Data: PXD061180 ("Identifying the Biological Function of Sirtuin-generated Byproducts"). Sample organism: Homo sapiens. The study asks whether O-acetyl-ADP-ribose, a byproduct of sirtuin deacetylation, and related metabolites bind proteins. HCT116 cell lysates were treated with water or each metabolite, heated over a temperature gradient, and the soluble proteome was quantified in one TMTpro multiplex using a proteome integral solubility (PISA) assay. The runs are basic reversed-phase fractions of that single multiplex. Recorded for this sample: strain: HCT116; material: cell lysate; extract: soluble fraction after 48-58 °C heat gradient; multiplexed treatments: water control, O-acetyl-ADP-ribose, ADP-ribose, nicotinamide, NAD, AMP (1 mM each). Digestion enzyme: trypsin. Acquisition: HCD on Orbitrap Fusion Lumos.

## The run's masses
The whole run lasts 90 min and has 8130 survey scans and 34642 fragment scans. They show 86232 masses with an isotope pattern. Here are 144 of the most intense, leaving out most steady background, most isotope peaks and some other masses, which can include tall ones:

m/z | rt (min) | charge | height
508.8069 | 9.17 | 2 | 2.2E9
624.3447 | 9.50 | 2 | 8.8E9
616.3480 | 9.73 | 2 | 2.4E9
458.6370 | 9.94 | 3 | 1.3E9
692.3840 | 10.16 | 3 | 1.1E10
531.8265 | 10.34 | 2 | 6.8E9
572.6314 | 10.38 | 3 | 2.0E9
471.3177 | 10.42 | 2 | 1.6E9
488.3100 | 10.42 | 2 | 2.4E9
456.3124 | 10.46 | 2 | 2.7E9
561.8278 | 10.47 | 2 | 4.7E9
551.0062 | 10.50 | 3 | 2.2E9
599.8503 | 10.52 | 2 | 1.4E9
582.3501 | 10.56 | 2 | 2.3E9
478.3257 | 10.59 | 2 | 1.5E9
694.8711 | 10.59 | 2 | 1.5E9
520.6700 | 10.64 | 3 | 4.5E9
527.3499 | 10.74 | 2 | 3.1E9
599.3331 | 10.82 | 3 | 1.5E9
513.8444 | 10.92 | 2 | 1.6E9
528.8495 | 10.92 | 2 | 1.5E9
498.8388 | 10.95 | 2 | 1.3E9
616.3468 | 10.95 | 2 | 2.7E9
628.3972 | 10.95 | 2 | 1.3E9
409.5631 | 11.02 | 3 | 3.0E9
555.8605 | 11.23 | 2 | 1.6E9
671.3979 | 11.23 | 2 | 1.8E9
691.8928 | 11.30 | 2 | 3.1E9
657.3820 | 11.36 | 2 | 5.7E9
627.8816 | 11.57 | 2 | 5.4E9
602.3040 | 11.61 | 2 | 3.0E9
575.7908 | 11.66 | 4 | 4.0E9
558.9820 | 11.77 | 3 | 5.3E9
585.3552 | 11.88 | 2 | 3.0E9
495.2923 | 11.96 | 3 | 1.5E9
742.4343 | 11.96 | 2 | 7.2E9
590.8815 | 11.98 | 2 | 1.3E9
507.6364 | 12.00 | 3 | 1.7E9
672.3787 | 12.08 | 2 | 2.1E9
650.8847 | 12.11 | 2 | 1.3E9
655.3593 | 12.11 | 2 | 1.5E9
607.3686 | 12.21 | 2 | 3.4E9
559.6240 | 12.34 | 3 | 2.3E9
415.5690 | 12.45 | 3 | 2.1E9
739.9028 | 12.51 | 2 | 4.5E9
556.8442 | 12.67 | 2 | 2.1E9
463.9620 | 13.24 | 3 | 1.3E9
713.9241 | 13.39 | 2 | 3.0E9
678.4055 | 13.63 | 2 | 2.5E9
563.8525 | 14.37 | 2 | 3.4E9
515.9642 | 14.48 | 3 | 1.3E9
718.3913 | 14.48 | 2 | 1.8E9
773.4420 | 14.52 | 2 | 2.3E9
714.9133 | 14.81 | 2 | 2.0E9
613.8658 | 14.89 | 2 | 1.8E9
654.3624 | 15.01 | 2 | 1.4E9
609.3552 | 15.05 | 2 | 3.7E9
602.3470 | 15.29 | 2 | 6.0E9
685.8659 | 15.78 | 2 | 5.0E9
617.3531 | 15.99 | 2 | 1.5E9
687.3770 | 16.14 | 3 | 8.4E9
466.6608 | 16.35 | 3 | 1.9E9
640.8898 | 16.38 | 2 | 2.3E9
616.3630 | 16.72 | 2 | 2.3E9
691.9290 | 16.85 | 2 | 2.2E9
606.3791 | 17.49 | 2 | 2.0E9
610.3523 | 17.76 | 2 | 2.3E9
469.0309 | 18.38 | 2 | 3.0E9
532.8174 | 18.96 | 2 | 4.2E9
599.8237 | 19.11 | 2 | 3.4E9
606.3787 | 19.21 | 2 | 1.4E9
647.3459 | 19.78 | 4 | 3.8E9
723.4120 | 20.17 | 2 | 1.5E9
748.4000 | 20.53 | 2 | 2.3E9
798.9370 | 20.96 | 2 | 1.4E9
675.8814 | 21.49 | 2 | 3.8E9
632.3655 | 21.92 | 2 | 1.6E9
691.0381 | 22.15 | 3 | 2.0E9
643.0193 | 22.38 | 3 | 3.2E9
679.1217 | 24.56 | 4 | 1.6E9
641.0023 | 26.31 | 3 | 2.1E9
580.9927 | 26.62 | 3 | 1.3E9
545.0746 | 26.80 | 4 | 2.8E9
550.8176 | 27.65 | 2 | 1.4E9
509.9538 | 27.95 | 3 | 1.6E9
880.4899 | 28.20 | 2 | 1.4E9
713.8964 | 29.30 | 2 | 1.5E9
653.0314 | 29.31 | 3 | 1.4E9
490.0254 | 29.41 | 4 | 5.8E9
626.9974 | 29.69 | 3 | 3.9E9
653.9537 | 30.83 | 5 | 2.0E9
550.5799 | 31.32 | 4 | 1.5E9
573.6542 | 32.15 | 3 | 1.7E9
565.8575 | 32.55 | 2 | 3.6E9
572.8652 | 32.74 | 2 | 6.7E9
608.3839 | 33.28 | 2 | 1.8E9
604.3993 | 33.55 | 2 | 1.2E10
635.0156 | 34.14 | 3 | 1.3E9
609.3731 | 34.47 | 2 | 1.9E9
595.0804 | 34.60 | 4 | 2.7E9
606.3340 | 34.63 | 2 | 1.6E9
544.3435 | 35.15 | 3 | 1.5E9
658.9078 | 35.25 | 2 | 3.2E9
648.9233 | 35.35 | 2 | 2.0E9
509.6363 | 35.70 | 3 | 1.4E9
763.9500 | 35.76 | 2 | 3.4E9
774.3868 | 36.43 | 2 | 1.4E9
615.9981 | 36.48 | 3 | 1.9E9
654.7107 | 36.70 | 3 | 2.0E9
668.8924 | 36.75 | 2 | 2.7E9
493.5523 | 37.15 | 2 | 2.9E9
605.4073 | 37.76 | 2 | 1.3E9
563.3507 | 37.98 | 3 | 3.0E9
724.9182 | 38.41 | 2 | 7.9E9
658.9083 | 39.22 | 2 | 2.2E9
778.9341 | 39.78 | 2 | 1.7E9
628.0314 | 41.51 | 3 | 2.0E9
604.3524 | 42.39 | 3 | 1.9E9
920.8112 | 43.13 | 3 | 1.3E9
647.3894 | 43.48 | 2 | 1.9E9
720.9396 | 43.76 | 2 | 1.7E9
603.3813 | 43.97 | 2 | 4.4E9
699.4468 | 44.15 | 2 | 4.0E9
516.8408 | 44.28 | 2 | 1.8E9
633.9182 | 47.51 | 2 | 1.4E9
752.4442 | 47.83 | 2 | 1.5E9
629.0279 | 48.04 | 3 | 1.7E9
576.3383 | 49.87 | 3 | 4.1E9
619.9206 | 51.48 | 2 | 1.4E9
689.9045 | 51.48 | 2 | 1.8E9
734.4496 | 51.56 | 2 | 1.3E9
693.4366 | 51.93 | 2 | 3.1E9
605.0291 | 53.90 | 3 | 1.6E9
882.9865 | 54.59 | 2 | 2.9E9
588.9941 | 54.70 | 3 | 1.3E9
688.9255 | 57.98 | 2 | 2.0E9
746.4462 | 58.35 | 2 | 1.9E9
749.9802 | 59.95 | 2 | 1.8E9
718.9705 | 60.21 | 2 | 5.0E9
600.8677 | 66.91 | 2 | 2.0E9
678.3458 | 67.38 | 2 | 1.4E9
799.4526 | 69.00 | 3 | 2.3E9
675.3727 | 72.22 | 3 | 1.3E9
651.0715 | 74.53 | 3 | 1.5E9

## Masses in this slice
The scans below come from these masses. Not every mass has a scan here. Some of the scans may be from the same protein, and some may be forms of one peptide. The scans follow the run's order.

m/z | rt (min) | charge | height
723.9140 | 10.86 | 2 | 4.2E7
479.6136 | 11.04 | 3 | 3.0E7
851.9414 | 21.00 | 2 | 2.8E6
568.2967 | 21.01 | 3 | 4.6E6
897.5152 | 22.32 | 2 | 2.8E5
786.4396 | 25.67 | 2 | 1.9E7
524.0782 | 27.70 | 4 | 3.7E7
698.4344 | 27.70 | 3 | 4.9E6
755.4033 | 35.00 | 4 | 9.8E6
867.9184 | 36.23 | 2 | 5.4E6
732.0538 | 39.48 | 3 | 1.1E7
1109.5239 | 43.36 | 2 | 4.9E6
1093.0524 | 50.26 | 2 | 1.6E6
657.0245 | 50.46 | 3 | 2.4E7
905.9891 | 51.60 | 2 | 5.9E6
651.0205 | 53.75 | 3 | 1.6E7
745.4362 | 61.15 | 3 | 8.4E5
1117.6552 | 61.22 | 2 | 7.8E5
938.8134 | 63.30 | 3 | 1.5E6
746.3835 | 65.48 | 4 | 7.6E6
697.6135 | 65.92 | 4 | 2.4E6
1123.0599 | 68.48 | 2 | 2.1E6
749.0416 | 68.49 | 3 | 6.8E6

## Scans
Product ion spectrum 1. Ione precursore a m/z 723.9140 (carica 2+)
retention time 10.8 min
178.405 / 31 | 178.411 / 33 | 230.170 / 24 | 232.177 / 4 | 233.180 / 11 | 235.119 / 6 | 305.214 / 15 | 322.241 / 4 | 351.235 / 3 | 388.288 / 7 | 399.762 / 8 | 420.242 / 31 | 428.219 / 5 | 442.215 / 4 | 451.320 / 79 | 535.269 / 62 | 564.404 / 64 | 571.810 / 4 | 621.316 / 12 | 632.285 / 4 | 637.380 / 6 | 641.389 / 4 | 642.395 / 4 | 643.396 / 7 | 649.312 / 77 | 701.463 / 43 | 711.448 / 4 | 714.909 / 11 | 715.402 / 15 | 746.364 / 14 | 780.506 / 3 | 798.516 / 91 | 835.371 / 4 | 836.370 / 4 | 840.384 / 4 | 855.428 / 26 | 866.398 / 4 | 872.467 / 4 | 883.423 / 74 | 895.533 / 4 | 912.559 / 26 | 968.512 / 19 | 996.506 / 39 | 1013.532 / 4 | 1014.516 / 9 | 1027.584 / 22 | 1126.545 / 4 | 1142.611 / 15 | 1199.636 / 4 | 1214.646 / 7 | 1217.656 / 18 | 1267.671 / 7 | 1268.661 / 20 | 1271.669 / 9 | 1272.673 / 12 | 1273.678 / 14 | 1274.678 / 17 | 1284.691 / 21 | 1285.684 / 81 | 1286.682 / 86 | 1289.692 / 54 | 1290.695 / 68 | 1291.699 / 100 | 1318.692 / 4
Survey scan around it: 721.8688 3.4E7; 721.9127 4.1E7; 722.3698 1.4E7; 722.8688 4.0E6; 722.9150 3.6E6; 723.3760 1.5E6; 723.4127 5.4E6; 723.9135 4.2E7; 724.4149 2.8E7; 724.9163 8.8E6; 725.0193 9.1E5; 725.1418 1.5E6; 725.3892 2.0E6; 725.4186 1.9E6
Peak identities: {"451.320": "y1 +K[TMTpro]", "564.404": "y2 +L", "701.463": "y3 +H", "798.516": "y4 +P", "399.762": "y4++", "912.559": "y5 +N", "1027.584": "y6 +D", "420.242": "b1 +[TMTpro]-D", "535.269": "b2 +D", "649.312": "b3 +N", "746.364": "b4 +P", "883.423": "b5 +H", "442.215": "b5++", "996.506": "b6 +L", "780.506": "y4-H2O", "895.533": "y5-NH3", "632.285": "b3-NH3", "866.398": "b5-NH3", "621.316": "a3", "855.428": "a5", "968.512": "a6", "714.909": "precursor-H2O++", "715.402": "precursor-NH3++", "235.119": "internal PH", "305.214": "intact tag"}
First choice: [TMTpro]-DDNPHLK[TMTpro] - firm
Protein: GrpE protein homolog 1, mitochondrial (GRPEL1, Q9HAV7)

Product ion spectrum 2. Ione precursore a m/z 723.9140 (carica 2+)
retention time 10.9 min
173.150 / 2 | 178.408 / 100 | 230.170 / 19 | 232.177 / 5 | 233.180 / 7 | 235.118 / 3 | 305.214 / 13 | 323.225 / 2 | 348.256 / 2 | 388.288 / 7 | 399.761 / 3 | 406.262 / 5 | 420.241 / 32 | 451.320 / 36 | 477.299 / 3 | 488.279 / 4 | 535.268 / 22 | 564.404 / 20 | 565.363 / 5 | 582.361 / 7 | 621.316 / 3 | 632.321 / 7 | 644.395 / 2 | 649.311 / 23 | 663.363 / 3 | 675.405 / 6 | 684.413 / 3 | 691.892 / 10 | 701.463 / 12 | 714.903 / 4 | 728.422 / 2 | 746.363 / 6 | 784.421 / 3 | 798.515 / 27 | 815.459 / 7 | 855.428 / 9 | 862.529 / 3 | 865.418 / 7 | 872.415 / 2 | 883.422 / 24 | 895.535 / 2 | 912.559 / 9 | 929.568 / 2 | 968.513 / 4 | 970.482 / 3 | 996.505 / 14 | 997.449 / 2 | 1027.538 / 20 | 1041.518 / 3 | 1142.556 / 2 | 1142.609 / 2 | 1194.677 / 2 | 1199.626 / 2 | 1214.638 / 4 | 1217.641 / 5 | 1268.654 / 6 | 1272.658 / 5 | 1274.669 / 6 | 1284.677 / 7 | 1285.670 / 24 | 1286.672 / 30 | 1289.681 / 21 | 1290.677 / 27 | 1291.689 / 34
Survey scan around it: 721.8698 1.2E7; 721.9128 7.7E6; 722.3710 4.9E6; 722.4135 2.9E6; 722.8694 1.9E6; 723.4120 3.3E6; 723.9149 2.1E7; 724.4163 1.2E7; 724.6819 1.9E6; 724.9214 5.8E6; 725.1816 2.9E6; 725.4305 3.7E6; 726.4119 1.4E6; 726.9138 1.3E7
Same precursor as scan 1 and at about the same time. The peaks in common include scan 1's b5, b6, y1, y2, y3, y4, y4++ and y5.
Peak identities: {"451.320": "y1 +K[TMTpro]", "564.404": "y2 +L", "701.463": "y3 +H", "798.515": "y4 +P", "399.761": "y4++", "912.559": "y5 +N", "420.241": "b1 +[TMTpro]-D", "535.268": "b2 +D", "649.311": "b3 +N", "746.363": "b4 +P", "883.422": "b5 +H", "996.505": "b6 +L", "895.535": "y5-NH3", "865.418": "b5-H2O", "621.316": "a3", "855.428": "a5", "968.513": "a6", "714.903": "precursor-H2O++", "305.214": "intact tag"}
First choice: [TMTpro]-DDNPHLK[TMTpro] - firm
Protein: GrpE protein homolog 1, mitochondrial (GRPEL1, Q9HAV7)

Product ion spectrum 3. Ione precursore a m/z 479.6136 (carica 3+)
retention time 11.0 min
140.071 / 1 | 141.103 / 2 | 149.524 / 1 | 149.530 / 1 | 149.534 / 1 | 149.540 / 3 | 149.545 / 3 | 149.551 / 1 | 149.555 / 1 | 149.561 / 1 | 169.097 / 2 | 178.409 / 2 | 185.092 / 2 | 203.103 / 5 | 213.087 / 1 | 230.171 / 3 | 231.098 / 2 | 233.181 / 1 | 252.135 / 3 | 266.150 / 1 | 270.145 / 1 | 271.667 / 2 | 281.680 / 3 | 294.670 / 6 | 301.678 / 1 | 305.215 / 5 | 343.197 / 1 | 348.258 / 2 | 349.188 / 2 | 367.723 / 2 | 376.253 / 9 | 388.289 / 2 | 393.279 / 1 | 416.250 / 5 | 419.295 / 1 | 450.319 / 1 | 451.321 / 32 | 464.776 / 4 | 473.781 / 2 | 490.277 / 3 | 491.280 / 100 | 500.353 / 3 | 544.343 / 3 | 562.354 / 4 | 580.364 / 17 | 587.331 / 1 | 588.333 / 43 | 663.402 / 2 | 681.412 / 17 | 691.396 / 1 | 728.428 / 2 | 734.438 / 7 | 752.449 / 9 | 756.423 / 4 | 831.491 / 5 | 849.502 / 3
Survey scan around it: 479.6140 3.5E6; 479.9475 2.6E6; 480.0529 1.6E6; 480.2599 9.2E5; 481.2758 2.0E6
Peak identities: {"451.321": "y1 +K[TMTpro]", "580.364": "y2 +E", "681.412": "y3 +T", "752.449": "y4 +A", "849.502": "y5 +P", "473.781": "y6++ +P", "376.253": "b1 +[TMTpro]-A", "491.280": "b2 +D", "588.333": "b3 +P", "756.423": "b5 +PA", "562.354": "y2-H2O", "281.680": "y2-H2O++", "663.402": "y3-H2O", "734.438": "y4-H2O", "367.723": "y4-H2O++", "831.491": "y5-H2O", "416.250": "y5-H2O++", "464.776": "y6-H2O++", "348.258": "a1", "728.428": "a5", "141.103": "internal PA-CO", "169.097": "internal PA", "185.092": "internal DP-CO", "203.103": "internal TE-CO", "213.087": "internal DP", "231.098": "internal TE", "252.135": "internal PAT-H2O", "266.150": "internal PPA", "270.145": "internal PAT", "305.215": "intact tag"}
First choice: [TMTpro]-ADPPATEK[TMTpro] - firm
Protein: GrpE protein homolog 1, mitochondrial (GRPEL1, Q9HAV7)

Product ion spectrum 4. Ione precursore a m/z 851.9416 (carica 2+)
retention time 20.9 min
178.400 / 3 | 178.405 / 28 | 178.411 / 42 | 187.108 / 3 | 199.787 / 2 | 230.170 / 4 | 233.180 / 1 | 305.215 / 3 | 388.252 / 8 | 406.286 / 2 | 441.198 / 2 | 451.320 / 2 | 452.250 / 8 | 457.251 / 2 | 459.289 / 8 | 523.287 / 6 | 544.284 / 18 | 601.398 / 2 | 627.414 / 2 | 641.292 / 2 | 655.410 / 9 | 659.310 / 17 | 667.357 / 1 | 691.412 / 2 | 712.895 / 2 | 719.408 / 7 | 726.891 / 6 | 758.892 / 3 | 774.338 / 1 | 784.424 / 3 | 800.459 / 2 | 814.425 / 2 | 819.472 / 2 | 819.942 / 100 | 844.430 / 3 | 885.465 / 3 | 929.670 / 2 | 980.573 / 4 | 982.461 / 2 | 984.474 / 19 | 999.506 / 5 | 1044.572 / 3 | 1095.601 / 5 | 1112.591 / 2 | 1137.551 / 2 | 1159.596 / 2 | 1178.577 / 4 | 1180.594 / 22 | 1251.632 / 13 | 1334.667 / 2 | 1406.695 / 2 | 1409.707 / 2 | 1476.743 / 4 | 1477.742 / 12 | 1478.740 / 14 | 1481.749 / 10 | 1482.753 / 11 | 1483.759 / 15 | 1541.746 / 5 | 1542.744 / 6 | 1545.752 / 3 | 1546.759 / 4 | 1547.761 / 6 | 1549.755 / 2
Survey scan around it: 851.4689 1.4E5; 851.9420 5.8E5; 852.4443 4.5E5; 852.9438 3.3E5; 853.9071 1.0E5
Peak identities: {"187.108": "y2 +PA", "457.251": "y4 +NR", "544.284": "y5 +S", "659.310": "y6 +D", "774.338": "y7 +D", "984.474": "y9 +PL", "1180.594": "y11 +PV", "1251.632": "y12 +A", "452.250": "b1 +[TMTpro]-M[Oxidation]", "523.287": "b2 +A", "719.408": "b4 +PV", "1044.572": "b7 +PLD", "1159.596": "b8 +D", "758.892": "b11++ +SNR", "459.289": "b2-CH4SO", "655.410": "b4-CH4SO", "980.573": "b7-CH4SO", "1095.601": "b8-CH4SO", "691.412": "a4", "819.942": "precursor-CH4SO++", "441.198": "internal PLDD", "305.215": "intact tag"}
First choice: [TMTpro]-M[Oxidation]APVPLDDSNRPA - firm
Protein: Bcl-2-associated transcription factor 1 (BCLAF1, Q9NYF8)

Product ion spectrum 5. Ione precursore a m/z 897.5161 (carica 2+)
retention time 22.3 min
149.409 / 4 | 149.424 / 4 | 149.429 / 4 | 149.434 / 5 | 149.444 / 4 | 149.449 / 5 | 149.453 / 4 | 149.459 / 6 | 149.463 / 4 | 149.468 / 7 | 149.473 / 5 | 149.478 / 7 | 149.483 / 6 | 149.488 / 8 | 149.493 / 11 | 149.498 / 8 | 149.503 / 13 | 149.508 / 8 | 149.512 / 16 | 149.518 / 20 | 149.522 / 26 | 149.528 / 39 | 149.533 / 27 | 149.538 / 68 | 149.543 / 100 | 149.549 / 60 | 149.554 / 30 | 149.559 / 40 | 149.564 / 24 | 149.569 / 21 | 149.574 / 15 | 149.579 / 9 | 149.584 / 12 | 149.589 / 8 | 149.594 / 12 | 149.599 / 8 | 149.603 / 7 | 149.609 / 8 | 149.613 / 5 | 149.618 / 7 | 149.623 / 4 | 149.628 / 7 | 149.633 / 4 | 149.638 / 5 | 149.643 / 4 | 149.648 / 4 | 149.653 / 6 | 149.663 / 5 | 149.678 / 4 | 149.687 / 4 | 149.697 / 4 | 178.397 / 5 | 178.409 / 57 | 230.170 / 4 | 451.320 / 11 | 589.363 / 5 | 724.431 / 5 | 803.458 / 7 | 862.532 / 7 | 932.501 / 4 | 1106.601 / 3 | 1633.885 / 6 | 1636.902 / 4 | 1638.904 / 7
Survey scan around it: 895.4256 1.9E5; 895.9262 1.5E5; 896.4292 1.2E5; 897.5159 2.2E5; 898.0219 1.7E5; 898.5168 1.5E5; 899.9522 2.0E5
Peak identities: {"451.320": "y1 +K[TMTpro]", "862.532": "y6", "1106.601": "y8 +DE", "589.363": "b4", "803.458": "b6 +VD", "932.501": "b7 +E"}
First choice: [TMTpro]-GGAVVDEGPTGVK[TMTpro] - good
Protein: Monocarboxylate transporter 4 (SLC16A3, O15427)

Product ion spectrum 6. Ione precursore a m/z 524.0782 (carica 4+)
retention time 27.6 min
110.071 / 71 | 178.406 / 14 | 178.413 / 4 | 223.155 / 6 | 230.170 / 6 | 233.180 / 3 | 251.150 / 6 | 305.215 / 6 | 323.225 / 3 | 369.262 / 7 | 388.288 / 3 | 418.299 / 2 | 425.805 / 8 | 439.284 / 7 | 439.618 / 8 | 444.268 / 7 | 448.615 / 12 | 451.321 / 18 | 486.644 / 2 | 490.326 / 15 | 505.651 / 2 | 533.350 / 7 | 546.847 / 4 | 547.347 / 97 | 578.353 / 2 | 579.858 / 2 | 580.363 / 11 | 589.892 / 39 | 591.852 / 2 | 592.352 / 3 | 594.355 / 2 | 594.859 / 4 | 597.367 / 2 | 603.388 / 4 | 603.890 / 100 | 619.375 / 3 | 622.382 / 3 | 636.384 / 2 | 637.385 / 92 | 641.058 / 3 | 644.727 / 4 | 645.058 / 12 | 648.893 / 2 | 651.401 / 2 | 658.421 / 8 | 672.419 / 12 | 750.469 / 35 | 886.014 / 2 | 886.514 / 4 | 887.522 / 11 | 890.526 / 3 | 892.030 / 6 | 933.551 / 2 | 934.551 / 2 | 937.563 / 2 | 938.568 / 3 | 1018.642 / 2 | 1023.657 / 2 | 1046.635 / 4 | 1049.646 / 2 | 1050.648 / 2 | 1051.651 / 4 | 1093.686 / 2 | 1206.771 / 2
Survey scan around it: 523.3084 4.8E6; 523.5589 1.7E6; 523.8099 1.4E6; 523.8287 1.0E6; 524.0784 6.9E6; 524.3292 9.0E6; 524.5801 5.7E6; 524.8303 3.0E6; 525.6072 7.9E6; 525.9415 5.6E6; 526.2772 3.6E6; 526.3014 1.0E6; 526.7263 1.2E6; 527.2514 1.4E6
Peak identities: {"451.321": "y1 +K[TMTpro]", "580.363": "y2 +E", "637.385": "y3 +G", "750.469": "y4 +I", "887.522": "y5 +H", "444.268": "y5++", "369.262": "b1++ +[TMTpro]-K[TMTpro]", "425.805": "b2++ +I", "490.326": "b3++ +E", "1093.686": "b4 +N", "547.347": "b4++", "1206.771": "b5 +I", "603.890": "b5++", "672.419": "b6++ +H", "448.615": "b6+++", "619.375": "y3-H2O", "223.155": "internal IH-CO", "251.150": "internal IH", "110.071": "imm H", "305.215": "intact tag"}
First choice: [TMTpro]-K[TMTpro]IENIHIGEK[TMTpro] - firm
Protein: AP-3 complex subunit beta-1 (AP3B1, O00203)

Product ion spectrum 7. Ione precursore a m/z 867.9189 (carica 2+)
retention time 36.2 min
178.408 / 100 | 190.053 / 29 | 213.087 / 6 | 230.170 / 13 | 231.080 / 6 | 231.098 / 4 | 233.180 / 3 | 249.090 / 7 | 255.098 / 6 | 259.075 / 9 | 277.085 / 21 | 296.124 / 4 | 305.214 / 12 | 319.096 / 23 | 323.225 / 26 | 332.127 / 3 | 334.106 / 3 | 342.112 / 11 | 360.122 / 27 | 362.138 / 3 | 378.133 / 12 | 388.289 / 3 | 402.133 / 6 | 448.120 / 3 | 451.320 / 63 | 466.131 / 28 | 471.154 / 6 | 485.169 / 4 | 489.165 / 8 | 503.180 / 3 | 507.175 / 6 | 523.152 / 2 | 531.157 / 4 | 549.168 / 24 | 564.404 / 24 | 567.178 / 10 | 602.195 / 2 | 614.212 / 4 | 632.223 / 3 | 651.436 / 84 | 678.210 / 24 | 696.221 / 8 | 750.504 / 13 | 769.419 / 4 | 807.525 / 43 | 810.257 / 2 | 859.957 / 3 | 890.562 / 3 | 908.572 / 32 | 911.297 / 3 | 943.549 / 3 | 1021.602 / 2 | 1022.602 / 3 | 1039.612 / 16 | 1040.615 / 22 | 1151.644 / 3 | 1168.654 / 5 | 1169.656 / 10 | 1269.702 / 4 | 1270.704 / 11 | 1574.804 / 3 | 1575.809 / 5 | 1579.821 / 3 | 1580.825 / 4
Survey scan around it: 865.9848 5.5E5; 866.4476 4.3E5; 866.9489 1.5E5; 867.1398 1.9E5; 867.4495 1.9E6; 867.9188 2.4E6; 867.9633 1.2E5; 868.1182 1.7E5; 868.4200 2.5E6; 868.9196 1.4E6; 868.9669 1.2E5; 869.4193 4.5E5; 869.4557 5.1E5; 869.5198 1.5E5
Peak identities: {"451.320": "y1 +K[TMTpro]", "564.404": "y2 +L", "651.436": "y3 +S", "750.504": "y4 +V", "807.525": "y5 +G", "908.572": "y6 +T", "1039.612": "y7 +M", "1168.654": "y8 +E", "1269.702": "y9 +T", "190.053": "b1 +[Acetyl]-M[Oxidation]", "319.096": "b2 +E", "466.131": "b3 +M[Oxidation]", "567.178": "b4 +T", "696.221": "b5 +E", "890.562": "y6-H2O", "1021.602": "y7-H2O", "255.098": "b2-CH4SO", "402.133": "b3-CH4SO", "448.120": "b3-H2O", "503.180": "b4-CH4SO", "549.168": "b4-H2O", "632.223": "b5-CH4SO", "678.210": "b5-H2O", "213.087": "internal TE-H2O", "231.080": "internal M[Oxidation]T-H2O", "231.098": "internal TE", "249.090": "internal M[Oxidation]T", "259.075": "internal EM[Oxidation]-H2O", "277.085": "internal EM[Oxidation]", "360.122": "internal EM[Oxidation]T-H2O", "362.138": "internal TEM", "378.133": "internal EM[Oxidation]T", "507.175": "internal EM[Oxidation]TE", "305.214": "intact tag", "1022.602": "y7-H2O iso1"}
First choice: [Acetyl]-M[Oxidation]EM[Oxidation]TEMTGVSLK[TMTpro] - firm
Protein: Pseudouridylate synthase 7 homolog (PUS7, Q96PZ0)

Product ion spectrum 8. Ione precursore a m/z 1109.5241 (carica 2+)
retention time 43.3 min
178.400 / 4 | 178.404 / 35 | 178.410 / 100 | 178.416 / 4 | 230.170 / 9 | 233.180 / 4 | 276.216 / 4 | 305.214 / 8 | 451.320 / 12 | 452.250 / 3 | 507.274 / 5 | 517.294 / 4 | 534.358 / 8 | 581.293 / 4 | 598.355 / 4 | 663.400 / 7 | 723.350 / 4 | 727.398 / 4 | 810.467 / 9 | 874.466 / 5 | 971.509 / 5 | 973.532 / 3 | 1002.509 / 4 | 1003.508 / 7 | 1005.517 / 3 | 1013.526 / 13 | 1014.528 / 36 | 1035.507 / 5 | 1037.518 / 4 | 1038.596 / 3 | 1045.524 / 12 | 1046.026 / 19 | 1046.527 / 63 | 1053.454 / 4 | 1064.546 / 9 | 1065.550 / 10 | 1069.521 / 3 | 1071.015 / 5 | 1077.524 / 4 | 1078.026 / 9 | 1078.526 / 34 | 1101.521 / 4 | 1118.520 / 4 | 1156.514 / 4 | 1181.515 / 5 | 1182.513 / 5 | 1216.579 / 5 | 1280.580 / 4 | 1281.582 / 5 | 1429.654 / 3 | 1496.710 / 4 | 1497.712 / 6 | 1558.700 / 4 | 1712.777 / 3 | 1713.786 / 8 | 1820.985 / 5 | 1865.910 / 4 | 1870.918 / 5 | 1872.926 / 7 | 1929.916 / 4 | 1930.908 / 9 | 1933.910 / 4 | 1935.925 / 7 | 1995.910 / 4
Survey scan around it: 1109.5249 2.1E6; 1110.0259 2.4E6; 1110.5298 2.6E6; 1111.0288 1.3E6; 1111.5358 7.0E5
Peak identities: none made
First choice: no confident match

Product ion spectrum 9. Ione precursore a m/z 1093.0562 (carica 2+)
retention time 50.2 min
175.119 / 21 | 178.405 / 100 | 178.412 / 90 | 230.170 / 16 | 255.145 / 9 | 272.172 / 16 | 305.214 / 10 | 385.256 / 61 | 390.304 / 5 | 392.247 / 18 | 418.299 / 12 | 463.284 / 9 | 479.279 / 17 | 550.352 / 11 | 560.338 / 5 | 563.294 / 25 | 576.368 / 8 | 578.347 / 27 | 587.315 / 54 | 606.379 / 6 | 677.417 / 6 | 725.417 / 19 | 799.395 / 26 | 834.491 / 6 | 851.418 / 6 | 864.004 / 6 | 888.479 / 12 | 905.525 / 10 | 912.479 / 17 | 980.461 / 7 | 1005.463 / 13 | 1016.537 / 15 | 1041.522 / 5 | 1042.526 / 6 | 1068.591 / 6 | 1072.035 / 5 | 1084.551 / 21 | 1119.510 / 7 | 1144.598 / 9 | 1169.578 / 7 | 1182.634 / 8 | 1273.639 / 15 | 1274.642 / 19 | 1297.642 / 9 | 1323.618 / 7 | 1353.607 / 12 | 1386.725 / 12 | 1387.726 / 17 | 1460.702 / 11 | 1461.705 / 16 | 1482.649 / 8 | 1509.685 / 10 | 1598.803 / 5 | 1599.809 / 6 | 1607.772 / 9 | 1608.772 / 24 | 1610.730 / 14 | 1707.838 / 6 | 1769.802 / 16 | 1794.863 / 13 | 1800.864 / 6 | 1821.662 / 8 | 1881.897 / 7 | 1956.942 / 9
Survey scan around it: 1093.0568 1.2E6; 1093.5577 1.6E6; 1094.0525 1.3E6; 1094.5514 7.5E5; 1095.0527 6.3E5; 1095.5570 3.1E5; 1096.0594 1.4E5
Peak identities: {"175.119": "y1 +R", "272.172": "y2 +P", "385.256": "y3 +L", "587.315": "y5 +SD", "799.395": "y7 +PD", "912.479": "y8 +L", "1041.522": "y9 +E", "1169.578": "y10 +Q", "1297.642": "y11 +Q", "1460.702": "y12 +Y", "1607.772": "y13 +F", "392.247": "b1 +[TMTpro]-S", "479.279": "b2 +S", "578.347": "b3 +V", "725.417": "b4 +F", "888.479": "b5 +Y", "1016.537": "b6 +Q", "1144.598": "b7 +Q", "1273.639": "b8 +E", "1386.725": "b9 +L", "1598.803": "b11 +PD", "1800.864": "b13 +SD", "255.145": "y2-NH3", "560.338": "b3-H2O", "550.352": "a3", "1084.551": "precursor-NH3++", "305.214": "intact tag", "1042.526": "y9 iso1", "1274.642": "b8 iso1", "1387.726": "b9 iso1", "1461.705": "y12 iso1", "1599.809": "b11 iso1"}
First choice: [TMTpro]-SSVFYQQELPDSDLPR - firm
Protein: Centrosome-associated protein ALMS1 (ALMS1, Q8TCU4)
Probably mixed in: [TMTpro]-LSTVEAYNPETDTWTR (2+, m/z 1094.05): y4 563.294, b3 606.379, b5 834.491, b6 905.525, y8 1005.463, b7 1068.591, y9 1119.510, b8 1182.634, y11 1353.607, y12 1482.649, y15 1769.802

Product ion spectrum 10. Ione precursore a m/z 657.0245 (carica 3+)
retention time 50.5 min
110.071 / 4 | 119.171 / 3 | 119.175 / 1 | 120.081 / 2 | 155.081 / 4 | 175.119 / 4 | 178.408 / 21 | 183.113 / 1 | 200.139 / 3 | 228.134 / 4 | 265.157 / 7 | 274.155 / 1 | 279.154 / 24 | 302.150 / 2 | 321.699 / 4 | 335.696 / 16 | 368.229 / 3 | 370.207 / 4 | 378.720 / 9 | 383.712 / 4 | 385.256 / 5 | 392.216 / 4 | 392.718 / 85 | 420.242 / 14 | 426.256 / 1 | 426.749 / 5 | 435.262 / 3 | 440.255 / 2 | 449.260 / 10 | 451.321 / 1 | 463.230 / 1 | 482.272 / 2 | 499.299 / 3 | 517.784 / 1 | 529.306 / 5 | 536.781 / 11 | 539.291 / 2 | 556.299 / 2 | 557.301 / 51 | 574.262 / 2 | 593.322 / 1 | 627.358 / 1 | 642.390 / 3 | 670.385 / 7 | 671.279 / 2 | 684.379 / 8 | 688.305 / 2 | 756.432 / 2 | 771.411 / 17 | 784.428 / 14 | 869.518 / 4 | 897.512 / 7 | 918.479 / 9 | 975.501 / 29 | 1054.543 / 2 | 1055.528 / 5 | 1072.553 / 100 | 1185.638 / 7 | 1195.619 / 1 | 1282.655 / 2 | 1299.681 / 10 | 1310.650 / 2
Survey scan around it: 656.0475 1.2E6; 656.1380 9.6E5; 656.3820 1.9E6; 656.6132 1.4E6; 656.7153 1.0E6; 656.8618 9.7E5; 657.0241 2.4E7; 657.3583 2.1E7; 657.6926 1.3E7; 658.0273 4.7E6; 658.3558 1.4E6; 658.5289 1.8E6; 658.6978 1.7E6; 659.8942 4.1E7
Peak identities: {"175.119": "y1 +R", "385.256": "y3 +PL", "499.299": "y4 +N", "627.358": "y5 +Q", "684.379": "y6 +G", "771.411": "y7 +S", "918.479": "y8 +F", "975.501": "y9 +G", "1072.553": "y10 +P", "536.781": "y10++", "1185.638": "y11 +L", "593.322": "y11++", "1299.681": "y12 +N", "420.242": "b1 +[TMTpro]-D", "557.301": "b2 +H", "279.154": "b2++", "670.385": "b3 +I", "335.696": "b3++", "784.428": "b4 +N", "392.718": "b4++", "897.512": "b5 +L", "449.260": "b5++", "368.229": "y3-NH3", "482.272": "y4-NH3", "1054.543": "y10-H2O", "1055.528": "y10-NH3", "1282.655": "y12-NH3", "539.291": "b2-H2O", "383.712": "b4-H2O++", "440.255": "b5-H2O++", "517.784": "b7-NH3++", "529.306": "a2", "642.390": "a3", "756.432": "a4", "869.518": "a5", "155.081": "internal PG", "200.139": "internal IN-CO", "228.134": "internal IN", "302.150": "internal PGF", "574.262": "internal PGFSGQ", "110.071": "imm H", "120.081": "imm F"}
First choice: [TMTpro]-DHINLPGFSGQNPLR - firm
Protein: Purine nucleoside phosphorylase (PNP, P00491)

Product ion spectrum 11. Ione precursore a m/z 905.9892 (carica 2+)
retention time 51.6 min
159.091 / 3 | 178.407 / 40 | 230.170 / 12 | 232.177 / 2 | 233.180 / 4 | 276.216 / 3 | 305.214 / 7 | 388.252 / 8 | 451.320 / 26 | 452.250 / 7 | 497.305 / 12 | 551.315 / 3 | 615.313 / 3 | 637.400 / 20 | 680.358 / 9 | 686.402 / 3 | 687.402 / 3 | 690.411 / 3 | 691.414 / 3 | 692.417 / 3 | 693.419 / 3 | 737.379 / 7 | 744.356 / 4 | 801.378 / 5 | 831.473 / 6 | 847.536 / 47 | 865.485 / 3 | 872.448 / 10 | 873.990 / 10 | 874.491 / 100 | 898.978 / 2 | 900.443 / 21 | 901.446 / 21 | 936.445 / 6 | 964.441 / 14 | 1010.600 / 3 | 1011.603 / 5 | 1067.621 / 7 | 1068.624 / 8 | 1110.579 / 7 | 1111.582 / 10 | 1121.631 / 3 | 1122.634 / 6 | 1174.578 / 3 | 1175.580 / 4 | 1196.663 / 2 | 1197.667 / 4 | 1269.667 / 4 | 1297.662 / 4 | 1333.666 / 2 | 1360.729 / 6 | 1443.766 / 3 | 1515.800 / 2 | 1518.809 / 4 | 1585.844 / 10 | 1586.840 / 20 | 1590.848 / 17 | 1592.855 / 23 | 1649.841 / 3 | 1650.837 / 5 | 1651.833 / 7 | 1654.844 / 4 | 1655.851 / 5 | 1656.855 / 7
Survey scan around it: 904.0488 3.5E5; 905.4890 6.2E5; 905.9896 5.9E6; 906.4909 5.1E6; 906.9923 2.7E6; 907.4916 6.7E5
Peak identities: {"451.320": "y1 +K[TMTpro]", "637.400": "y2 +W", "847.536": "y4 +PL", "1010.600": "y5 +Y", "1067.621": "y6 +G", "1196.663": "y7 +E", "452.250": "b1 +[TMTpro]-M[Oxidation]", "615.313": "b2 +Y", "744.356": "b3 +E", "801.378": "b4 +G", "964.441": "b5 +Y", "1174.578": "b7 +PL", "551.315": "b2-CH4SO", "680.358": "b3-CH4SO", "737.379": "b4-CH4SO", "900.443": "b5-CH4SO", "1110.579": "b7-CH4SO", "936.445": "a5", "873.990": "precursor-CH4SO++", "159.091": "imm W", "305.214": "intact tag", "901.446": "b5-CH4SO iso1", "1068.624": "y6 iso1", "1111.582": "b7-CH4SO iso1"}
First choice: [TMTpro]-M[Oxidation]YEGYPLWK[TMTpro] - firm
Protein: Purine nucleoside phosphorylase (PNP, P00491)

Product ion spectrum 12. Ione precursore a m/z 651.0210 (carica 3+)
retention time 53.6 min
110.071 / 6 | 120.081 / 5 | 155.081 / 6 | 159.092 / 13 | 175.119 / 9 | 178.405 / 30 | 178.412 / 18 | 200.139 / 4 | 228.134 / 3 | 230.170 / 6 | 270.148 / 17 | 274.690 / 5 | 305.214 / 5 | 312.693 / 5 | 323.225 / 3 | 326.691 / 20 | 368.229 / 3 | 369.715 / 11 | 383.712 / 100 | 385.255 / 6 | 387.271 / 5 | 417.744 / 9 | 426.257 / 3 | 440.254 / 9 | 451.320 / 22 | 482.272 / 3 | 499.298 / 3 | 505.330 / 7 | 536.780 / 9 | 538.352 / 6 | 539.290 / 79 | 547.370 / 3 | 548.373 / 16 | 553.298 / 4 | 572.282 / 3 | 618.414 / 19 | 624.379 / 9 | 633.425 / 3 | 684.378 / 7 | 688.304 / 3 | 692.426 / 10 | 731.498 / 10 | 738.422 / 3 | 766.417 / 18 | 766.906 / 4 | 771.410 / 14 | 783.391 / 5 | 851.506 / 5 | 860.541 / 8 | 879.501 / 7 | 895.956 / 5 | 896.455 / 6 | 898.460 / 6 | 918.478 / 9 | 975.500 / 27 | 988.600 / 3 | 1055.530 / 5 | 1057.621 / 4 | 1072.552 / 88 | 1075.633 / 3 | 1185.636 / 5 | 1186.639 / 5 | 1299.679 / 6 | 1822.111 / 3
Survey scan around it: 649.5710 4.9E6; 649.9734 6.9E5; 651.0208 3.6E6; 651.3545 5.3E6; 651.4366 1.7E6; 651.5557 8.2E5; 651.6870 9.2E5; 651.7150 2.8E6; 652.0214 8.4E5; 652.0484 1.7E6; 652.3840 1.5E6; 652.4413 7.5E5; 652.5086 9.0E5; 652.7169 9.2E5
Compared with scan 10, the neutral mass is about 18.01 Da lighter. The peaks in common include scan 10's y6, y7, y8, y9, y10, y10++, y11 and y12. Moved by the same mass, divided by the ion's charge: scan 10's b2 to 539.290, b2++ to 270.148, b3++ to 326.691, b4 to 766.417, b4++ to 383.712.
Peak identities: {"175.119": "y1 +R", "385.255": "y3 +PL", "499.298": "y4 +N", "684.378": "y6 +GQ", "771.410": "y7 +S", "918.478": "y8 +F", "975.500": "y9 +G", "1072.552": "y10 +P", "536.780": "y10++", "1185.636": "y11 +L", "1299.679": "y12 +N", "539.290": "b2 +[TMTpro]-D[Dehydrated]H", "270.148": "b2++", "326.691": "b3++ +I", "766.417": "b4 +N", "383.712": "b4++", "879.501": "b5 +L", "440.254": "b5++", "368.229": "y3-NH3", "482.272": "y4-NH3", "1055.530": "y10-NH3", "766.906": "y14-NH3++", "624.379": "a3", "738.422": "a4", "851.506": "a5", "155.081": "internal PG", "200.139": "internal IN-CO", "228.134": "internal IN", "110.071": "imm H", "120.081": "imm F", "305.214": "intact tag", "1186.639": "y11 iso1"}
First choice: [TMTpro]-D[Dehydrated]HINLPGFSGQNPLR - good
Protein: Purine nucleoside phosphorylase (PNP, P00491)

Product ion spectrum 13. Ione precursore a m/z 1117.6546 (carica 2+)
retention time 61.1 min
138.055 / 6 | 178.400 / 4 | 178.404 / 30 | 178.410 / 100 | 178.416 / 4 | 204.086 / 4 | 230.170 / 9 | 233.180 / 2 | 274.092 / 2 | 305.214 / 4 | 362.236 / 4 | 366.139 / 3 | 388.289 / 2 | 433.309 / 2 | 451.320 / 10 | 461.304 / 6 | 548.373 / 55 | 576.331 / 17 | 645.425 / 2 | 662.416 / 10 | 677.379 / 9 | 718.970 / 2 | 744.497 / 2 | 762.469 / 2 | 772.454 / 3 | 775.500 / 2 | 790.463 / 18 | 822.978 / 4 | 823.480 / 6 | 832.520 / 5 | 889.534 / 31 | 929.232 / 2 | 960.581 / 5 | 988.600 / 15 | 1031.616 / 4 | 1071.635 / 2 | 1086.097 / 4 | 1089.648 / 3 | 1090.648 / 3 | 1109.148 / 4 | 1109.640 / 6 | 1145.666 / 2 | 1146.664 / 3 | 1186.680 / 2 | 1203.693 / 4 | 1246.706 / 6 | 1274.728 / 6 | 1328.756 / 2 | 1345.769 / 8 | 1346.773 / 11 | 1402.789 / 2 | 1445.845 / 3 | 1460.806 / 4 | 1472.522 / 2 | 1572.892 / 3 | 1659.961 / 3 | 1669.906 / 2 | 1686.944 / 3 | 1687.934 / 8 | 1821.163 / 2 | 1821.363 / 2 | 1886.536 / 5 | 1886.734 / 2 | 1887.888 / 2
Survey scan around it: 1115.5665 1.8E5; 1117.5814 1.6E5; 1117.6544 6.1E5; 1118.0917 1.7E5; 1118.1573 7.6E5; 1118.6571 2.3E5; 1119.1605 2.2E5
Peak identities: {"451.320": "y1 +K[TMTpro]", "548.373": "y2 +P", "662.416": "y3 +N", "775.500": "y4 +L", "832.520": "y5 +G", "960.581": "y7 +AG", "1031.616": "y8 +A", "1145.666": "y9 +N", "1246.706": "y10 +T", "362.236": "b1 +[TMTpro]-G", "461.304": "b2 +V", "576.331": "b3 +D", "677.379": "b4 +T", "790.463": "b5 +L", "889.534": "b6 +V", "988.600": "b7 +V", "1089.648": "b8 +T", "1203.693": "b9 +N", "1274.728": "b10 +A", "1345.769": "b11 +A", "1402.789": "b12 +G", "1572.892": "b14 +GL", "1686.944": "b15 +N", "772.454": "b5-H2O", "1071.635": "b8-H2O", "1669.906": "b15-NH3", "433.309": "a2", "762.469": "a5", "1109.148": "precursor-NH3++", "305.214": "intact tag", "1090.648": "b8 iso1", "1109.640": "precursor-NH3++ iso1", "1146.664": "y9 iso1", "1346.773": "b11 iso1"}
First choice: [TMTpro]-GVDTLVVTNAAGGLNPK[TMTpro] - firm
Protein: Purine nucleoside phosphorylase (PNP, P00491)

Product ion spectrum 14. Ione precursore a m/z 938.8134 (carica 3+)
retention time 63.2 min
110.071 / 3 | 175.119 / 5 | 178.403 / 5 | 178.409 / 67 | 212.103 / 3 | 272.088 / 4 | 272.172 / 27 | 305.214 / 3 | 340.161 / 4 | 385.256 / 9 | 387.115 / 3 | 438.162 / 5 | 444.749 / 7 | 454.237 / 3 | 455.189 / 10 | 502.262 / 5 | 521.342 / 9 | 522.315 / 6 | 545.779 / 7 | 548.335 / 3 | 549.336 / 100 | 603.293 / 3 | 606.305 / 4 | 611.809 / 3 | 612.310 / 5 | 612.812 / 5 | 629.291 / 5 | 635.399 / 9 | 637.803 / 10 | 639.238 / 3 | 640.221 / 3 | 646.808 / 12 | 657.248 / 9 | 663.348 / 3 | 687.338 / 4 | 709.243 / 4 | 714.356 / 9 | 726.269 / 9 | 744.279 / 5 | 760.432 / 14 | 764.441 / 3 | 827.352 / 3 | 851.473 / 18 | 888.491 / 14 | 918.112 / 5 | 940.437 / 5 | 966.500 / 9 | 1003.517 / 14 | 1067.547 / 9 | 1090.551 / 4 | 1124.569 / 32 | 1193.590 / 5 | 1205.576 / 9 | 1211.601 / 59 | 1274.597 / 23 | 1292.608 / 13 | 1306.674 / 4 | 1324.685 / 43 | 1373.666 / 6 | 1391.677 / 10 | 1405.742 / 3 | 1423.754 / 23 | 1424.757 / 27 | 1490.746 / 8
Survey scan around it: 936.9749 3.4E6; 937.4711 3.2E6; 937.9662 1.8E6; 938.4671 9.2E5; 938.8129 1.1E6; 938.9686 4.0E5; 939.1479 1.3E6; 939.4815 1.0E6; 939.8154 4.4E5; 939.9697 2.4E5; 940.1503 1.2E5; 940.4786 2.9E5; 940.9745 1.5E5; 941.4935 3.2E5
Peak identities: {"175.119": "y1 +R", "272.172": "y2 +P", "385.256": "y3 +I", "522.315": "y4 +H", "635.399": "y5 +L", "764.441": "y6 +E", "851.473": "y7 +S", "966.500": "y8 +D", "1067.547": "y9 +T", "1124.569": "y10 +G", "1211.601": "y11 +S", "606.305": "y11++", "1324.685": "y12 +L", "1423.754": "y13 +V", "549.336": "b2 +[TMTpro]-PF", "760.432": "b4 +PN", "888.491": "b5 +Q", "1003.517": "b6 +D", "1090.551": "b7 +S", "1205.576": "b8 +D", "1292.608": "b9 +S", "1391.677": "b10 +V", "1490.746": "b11 +V", "1193.590": "y11-H2O", "1306.674": "y12-H2O", "1405.742": "y13-H2O", "1274.597": "b9-H2O", "1373.666": "b10-H2O", "521.342": "a2", "212.103": "internal PN", "340.161": "internal PNQ", "455.189": "internal PNQD", "657.248": "internal PNQDSD", "110.071": "imm H", "305.214": "intact tag", "1424.757": "y13 iso1"}
First choice: [TMTpro]-PFPNQDSDSVVLSGTDSELHIPR - firm
Protein: TRAF family member-associated NF-kappa-B activator (TANK, Q92844)

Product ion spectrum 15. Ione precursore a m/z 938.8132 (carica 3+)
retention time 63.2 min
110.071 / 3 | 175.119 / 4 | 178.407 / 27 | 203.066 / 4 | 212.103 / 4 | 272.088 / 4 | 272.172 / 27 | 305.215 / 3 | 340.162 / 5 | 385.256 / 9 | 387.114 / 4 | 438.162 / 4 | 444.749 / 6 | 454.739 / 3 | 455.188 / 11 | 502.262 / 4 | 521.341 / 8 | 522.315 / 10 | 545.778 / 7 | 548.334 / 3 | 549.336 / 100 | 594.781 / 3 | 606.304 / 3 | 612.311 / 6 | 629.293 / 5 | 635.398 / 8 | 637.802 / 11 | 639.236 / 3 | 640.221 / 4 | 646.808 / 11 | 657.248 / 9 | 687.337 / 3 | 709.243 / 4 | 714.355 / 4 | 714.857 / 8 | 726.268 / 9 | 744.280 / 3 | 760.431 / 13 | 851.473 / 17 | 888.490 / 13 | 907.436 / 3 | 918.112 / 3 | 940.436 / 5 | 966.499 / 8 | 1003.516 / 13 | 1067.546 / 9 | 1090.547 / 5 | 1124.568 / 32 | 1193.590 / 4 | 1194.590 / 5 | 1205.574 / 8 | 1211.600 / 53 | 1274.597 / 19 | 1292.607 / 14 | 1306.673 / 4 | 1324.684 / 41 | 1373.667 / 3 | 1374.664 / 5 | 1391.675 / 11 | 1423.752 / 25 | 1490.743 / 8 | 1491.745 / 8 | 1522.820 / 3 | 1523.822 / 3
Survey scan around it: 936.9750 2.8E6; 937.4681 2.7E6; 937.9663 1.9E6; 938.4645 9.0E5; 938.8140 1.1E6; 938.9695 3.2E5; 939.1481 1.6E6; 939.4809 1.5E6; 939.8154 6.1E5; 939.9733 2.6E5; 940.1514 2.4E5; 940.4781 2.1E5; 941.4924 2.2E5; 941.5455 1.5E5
Same precursor as scan 14 and at about the same time. The peaks in common include that scan's y7, y8, y9, y10, y11, y11++, y12 and y13.
Peak identities: {"175.119": "y1 +R", "272.172": "y2 +P", "385.256": "y3 +I", "522.315": "y4 +H", "635.398": "y5 +L", "851.473": "y7 +SE", "966.499": "y8 +D", "1067.546": "y9 +T", "1124.568": "y10 +G", "1211.600": "y11 +S", "606.304": "y11++", "1324.684": "y12 +L", "1423.752": "y13 +V", "1522.820": "y14 +V", "549.336": "b2 +[TMTpro]-PF", "760.431": "b4 +PN", "888.490": "b5 +Q", "1003.516": "b6 +D", "1090.547": "b7 +S", "1205.574": "b8 +D", "1292.607": "b9 +S", "1391.675": "b10 +V", "1490.743": "b11 +V", "1193.590": "y11-H2O", "1306.673": "y12-H2O", "1274.597": "b9-H2O", "1373.667": "b10-H2O", "521.341": "a2", "203.066": "internal DS", "212.103": "internal PN", "340.162": "internal PNQ", "455.188": "internal PNQD", "657.248": "internal PNQDSD", "110.071": "imm H", "305.215": "intact tag", "1194.590": "y11-H2O iso1", "1374.664": "b10-H2O iso1", "1491.745": "b11 iso1", "1523.822": "y14 iso1"}
First choice: [TMTpro]-PFPNQDSDSVVLSGTDSELHIPR - firm
Protein: TRAF family member-associated NF-kappa-B activator (TANK, Q92844)

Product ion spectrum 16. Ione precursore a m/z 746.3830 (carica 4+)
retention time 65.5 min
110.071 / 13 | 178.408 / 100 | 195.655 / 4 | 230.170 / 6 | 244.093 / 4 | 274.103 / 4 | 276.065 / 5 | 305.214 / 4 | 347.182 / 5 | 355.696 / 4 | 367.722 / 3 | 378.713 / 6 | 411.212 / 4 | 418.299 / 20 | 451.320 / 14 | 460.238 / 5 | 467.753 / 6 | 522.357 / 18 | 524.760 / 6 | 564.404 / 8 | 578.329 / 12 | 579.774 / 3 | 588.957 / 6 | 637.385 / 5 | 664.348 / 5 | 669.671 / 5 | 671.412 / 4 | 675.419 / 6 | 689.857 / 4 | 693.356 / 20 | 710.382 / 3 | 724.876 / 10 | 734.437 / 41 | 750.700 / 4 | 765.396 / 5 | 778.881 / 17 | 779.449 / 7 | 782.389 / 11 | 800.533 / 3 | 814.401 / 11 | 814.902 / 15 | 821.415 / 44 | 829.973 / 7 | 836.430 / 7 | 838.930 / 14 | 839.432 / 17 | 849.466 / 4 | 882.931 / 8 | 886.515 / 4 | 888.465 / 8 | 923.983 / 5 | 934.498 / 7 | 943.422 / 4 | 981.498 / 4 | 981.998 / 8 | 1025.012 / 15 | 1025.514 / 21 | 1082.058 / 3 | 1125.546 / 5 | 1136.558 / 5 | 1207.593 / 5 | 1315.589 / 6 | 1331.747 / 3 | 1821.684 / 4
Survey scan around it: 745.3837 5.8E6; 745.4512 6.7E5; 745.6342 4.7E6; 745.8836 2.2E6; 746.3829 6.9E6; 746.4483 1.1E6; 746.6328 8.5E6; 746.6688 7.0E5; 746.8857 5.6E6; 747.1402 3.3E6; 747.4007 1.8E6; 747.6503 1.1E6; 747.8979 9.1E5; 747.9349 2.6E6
Peak identities: {"451.320": "y1 +K[TMTpro]", "522.357": "y2 +A", "637.385": "y3 +D", "734.437": "y4 +P", "367.722": "y4++", "849.466": "y5 +D", "782.389": "y11++", "838.930": "y12++ +L", "888.465": "y13++ +V", "923.983": "y14++ +A", "981.498": "y15++ +D", "1025.012": "y16++ +S", "418.299": "b1 +[TMTpro]-I", "578.329": "b2 +C[Carbamidomethyl]", "693.356": "b3 +D", "821.415": "b4 +Q", "934.498": "b5 +I", "1136.558": "b7 +SD", "1207.593": "b8 +A", "882.931": "b13++", "244.093": "internal DQ", "274.103": "internal SDA", "276.065": "internal C[Carbamidomethyl]D", "110.071": "imm H", "305.214": "intact tag", "839.432": "y12++ iso1", "981.998": "y15++ iso1", "1025.514": "y16++ iso1"}
First choice: [TMTpro]-IC[Carbamidomethyl]DQISDAVLDAHLQQDPDAK[TMTpro] plus a sodium ion in place of a proton (+21.982 Da), site not determined - good
Protein: S-adenosylmethionine synthase isoform type-2 (MAT2A, P31153)

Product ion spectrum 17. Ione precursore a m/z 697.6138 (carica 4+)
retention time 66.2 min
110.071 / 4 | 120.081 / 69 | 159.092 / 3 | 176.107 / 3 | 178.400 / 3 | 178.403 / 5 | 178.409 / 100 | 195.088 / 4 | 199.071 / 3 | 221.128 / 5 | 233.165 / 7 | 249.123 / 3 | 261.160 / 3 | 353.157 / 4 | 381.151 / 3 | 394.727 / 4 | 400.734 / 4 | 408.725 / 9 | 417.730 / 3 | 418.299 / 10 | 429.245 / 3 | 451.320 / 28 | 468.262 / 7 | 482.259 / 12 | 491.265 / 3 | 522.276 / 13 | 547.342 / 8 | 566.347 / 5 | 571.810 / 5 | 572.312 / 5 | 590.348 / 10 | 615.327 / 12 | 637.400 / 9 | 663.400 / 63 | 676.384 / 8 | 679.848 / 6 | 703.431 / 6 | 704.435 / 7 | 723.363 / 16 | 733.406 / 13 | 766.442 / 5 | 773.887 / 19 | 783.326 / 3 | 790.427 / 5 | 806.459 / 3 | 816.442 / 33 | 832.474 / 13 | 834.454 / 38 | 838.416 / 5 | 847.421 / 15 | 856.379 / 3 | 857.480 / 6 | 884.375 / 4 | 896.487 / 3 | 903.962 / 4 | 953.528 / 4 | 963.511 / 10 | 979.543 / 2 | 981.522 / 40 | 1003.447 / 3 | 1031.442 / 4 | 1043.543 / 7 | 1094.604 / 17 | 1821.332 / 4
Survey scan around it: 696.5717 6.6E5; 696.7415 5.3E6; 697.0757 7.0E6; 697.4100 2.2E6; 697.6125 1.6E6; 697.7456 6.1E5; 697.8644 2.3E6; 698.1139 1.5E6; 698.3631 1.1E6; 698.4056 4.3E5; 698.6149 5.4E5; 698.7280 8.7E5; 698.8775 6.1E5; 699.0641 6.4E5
Peak identities: {"451.320": "y1 +K[TMTpro]", "566.347": "y2 +D", "663.400": "y3 +P", "400.734": "y4++ +H", "857.480": "y5 +G", "429.245": "y5++", "1043.543": "y7 +GE", "522.276": "y7++", "571.810": "y8++ +V", "615.327": "y9++ +S", "679.848": "y10++ +E", "723.363": "y11++ +S", "773.887": "y12++ +T", "847.421": "y13++ +F", "903.962": "y14++ +L", "418.299": "b1 +[TMTpro]-I", "547.342": "b2 +E", "676.384": "b3 +E", "733.406": "b4 +G", "834.454": "b5 +T", "981.522": "b6 +F", "1094.604": "b7 +L", "838.416": "y13-H2O++", "816.442": "b5-H2O", "963.511": "b6-H2O", "806.459": "a5", "953.528": "a6", "195.088": "internal GH", "221.128": "internal TF-CO", "233.165": "internal FL-CO", "249.123": "internal TF", "261.160": "internal FL", "381.151": "internal GEGH", "110.071": "imm H", "120.081": "imm F", "572.312": "y8++ iso1"}
First choice: [TMTpro]-IEEGTFLFTSESVGEGHPDK[TMTpro] - firm
Protein: S-adenosylmethionine synthase isoform type-2 (MAT2A, P31153)

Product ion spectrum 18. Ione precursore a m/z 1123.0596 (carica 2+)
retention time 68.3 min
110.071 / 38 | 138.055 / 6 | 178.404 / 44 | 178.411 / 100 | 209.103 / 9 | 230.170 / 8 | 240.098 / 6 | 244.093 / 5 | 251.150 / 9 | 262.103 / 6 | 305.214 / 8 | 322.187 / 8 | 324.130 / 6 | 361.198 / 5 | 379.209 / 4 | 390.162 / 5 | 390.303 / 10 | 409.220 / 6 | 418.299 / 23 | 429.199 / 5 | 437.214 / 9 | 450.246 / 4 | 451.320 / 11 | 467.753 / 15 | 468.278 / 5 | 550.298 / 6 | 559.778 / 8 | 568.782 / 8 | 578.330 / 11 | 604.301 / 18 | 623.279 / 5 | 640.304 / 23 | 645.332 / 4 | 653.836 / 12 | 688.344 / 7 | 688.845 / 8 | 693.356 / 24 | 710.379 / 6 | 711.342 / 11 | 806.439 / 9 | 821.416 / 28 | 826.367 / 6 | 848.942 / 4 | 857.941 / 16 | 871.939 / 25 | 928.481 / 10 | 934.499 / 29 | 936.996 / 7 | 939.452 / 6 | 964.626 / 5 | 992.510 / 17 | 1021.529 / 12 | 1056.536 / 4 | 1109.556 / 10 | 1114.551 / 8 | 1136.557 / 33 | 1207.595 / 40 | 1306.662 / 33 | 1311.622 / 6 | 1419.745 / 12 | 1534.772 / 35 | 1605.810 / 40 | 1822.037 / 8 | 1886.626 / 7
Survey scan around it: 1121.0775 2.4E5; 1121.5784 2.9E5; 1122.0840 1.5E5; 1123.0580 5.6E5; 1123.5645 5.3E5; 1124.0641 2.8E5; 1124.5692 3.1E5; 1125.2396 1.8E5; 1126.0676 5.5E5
Compared with scan 16, this peptide measures about 737.40 Da lighter. Recurring here: that scan's b1, b2, b3, b4, b5, b7 and b8.
Peak identities: {"262.103": "y2 +QD", "390.162": "y3 +Q", "640.304": "y5 +HL", "711.342": "y6 +A", "826.367": "y7 +D", "939.452": "y8 +L", "1109.556": "y10 +AV", "1311.622": "y12 +SD", "418.299": "b1 +[TMTpro]-I", "578.330": "b2 +C[Carbamidomethyl]", "693.356": "b3 +D", "821.416": "b4 +Q", "934.499": "b5 +I", "1021.529": "b6 +S", "1136.557": "b7 +D", "1207.595": "b8 +A", "1306.662": "b9 +V", "1419.745": "b10 +L", "1534.772": "b11 +D", "1605.810": "b12 +A", "871.939": "b13++ +H", "928.481": "b14++ +L", "992.510": "b15++ +Q", "1056.536": "b16++ +Q", "244.093": "y2-H2O", "623.279": "y5-NH3", "390.303": "a1", "1114.551": "precursor-NH3++", "209.103": "internal AH", "251.150": "internal HL", "322.187": "internal AHL", "324.130": "internal DAH", "379.209": "internal HLQ", "437.214": "internal LDAH", "450.246": "internal AHLQ", "110.071": "imm H", "305.214": "intact tag"}
First choice: [TMTpro]-IC[Carbamidomethyl]DQISDAVLDAHLQQD - firm
Protein: S-adenosylmethionine synthase isoform type-2 (MAT2A, P31153)

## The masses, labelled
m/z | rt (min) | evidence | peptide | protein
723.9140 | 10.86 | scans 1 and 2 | [TMTpro]-DDNPHLK[TMTpro] | GRPEL1
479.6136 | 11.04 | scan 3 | [TMTpro]-ADPPATEK[TMTpro] | GRPEL1
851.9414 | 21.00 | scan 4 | [TMTpro]-M[Oxidation]APVPLDDSNRPA | BCLAF1
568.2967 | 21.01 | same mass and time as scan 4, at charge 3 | [TMTpro]-M[Oxidation]APVPLDDSNRPA | BCLAF1
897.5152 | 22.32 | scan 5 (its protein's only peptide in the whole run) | [TMTpro]-GGAVVDEGPTGVK[TMTpro] | SLC16A3 (rests on one peptide)
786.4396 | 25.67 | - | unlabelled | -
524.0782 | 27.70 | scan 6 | [TMTpro]-K[TMTpro]IENIHIGEK[TMTpro] | AP3B1
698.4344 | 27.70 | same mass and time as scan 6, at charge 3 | [TMTpro]-K[TMTpro]IENIHIGEK[TMTpro] | AP3B1
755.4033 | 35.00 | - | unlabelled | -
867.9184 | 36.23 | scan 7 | [Acetyl]-M[Oxidation]EM[Oxidation]TEMTGVSLK[TMTpro] | PUS7
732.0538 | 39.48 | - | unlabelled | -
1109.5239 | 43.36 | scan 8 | unlabelled | -
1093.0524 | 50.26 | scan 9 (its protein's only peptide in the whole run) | [TMTpro]-SSVFYQQELPDSDLPR | ALMS1 (rests on one peptide)
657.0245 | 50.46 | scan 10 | [TMTpro]-DHINLPGFSGQNPLR | PNP
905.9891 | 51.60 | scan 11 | [TMTpro]-M[Oxidation]YEGYPLWK[TMTpro] | PNP
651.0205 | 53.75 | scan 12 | [TMTpro]-D[Dehydrated]HINLPGFSGQNPLR | PNP
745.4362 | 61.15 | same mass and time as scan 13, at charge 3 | [TMTpro]-GVDTLVVTNAAGGLNPK[TMTpro] | PNP
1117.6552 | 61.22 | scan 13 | [TMTpro]-GVDTLVVTNAAGGLNPK[TMTpro] | PNP
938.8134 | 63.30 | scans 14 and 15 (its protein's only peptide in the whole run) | [TMTpro]-PFPNQDSDSVVLSGTDSELHIPR | TANK (rests on one peptide)
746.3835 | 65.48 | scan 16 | [TMTpro]-IC[Carbamidomethyl]DQISDAVLDAHLQQDPDAK[TMTpro] and a sodium ion in place of a proton (+21.982 Da), position not fixed by the fragments | MAT2A
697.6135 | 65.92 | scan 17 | [TMTpro]-IEEGTFLFTSESVGEGHPDK[TMTpro] | MAT2A
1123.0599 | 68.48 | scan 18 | [TMTpro]-IC[Carbamidomethyl]DQISDAVLDAHLQQD | MAT2A
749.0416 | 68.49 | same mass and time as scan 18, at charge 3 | [TMTpro]-IC[Carbamidomethyl]DQISDAVLDAHLQQD | MAT2A

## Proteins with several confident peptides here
- Scans 1, 2 and 3: 2 peptides of GrpE protein homolog 1, mitochondrial (GRPEL1, Q9HAV7). These scans cover residues 51-58 and 132-138 of its 217 residues.
- Scans 10, 11, 12 and 13: 3 peptides of Purine nucleoside phosphorylase (PNP, P00491). These scans cover residues 87-95, 107-123 and 134-148 of its 289 residues.
- Scans 16, 17 and 18: 3 peptides of S-adenosylmethionine synthase isoform type-2 (MAT2A, P31153). These scans cover residues 13-53 of its 395 residues.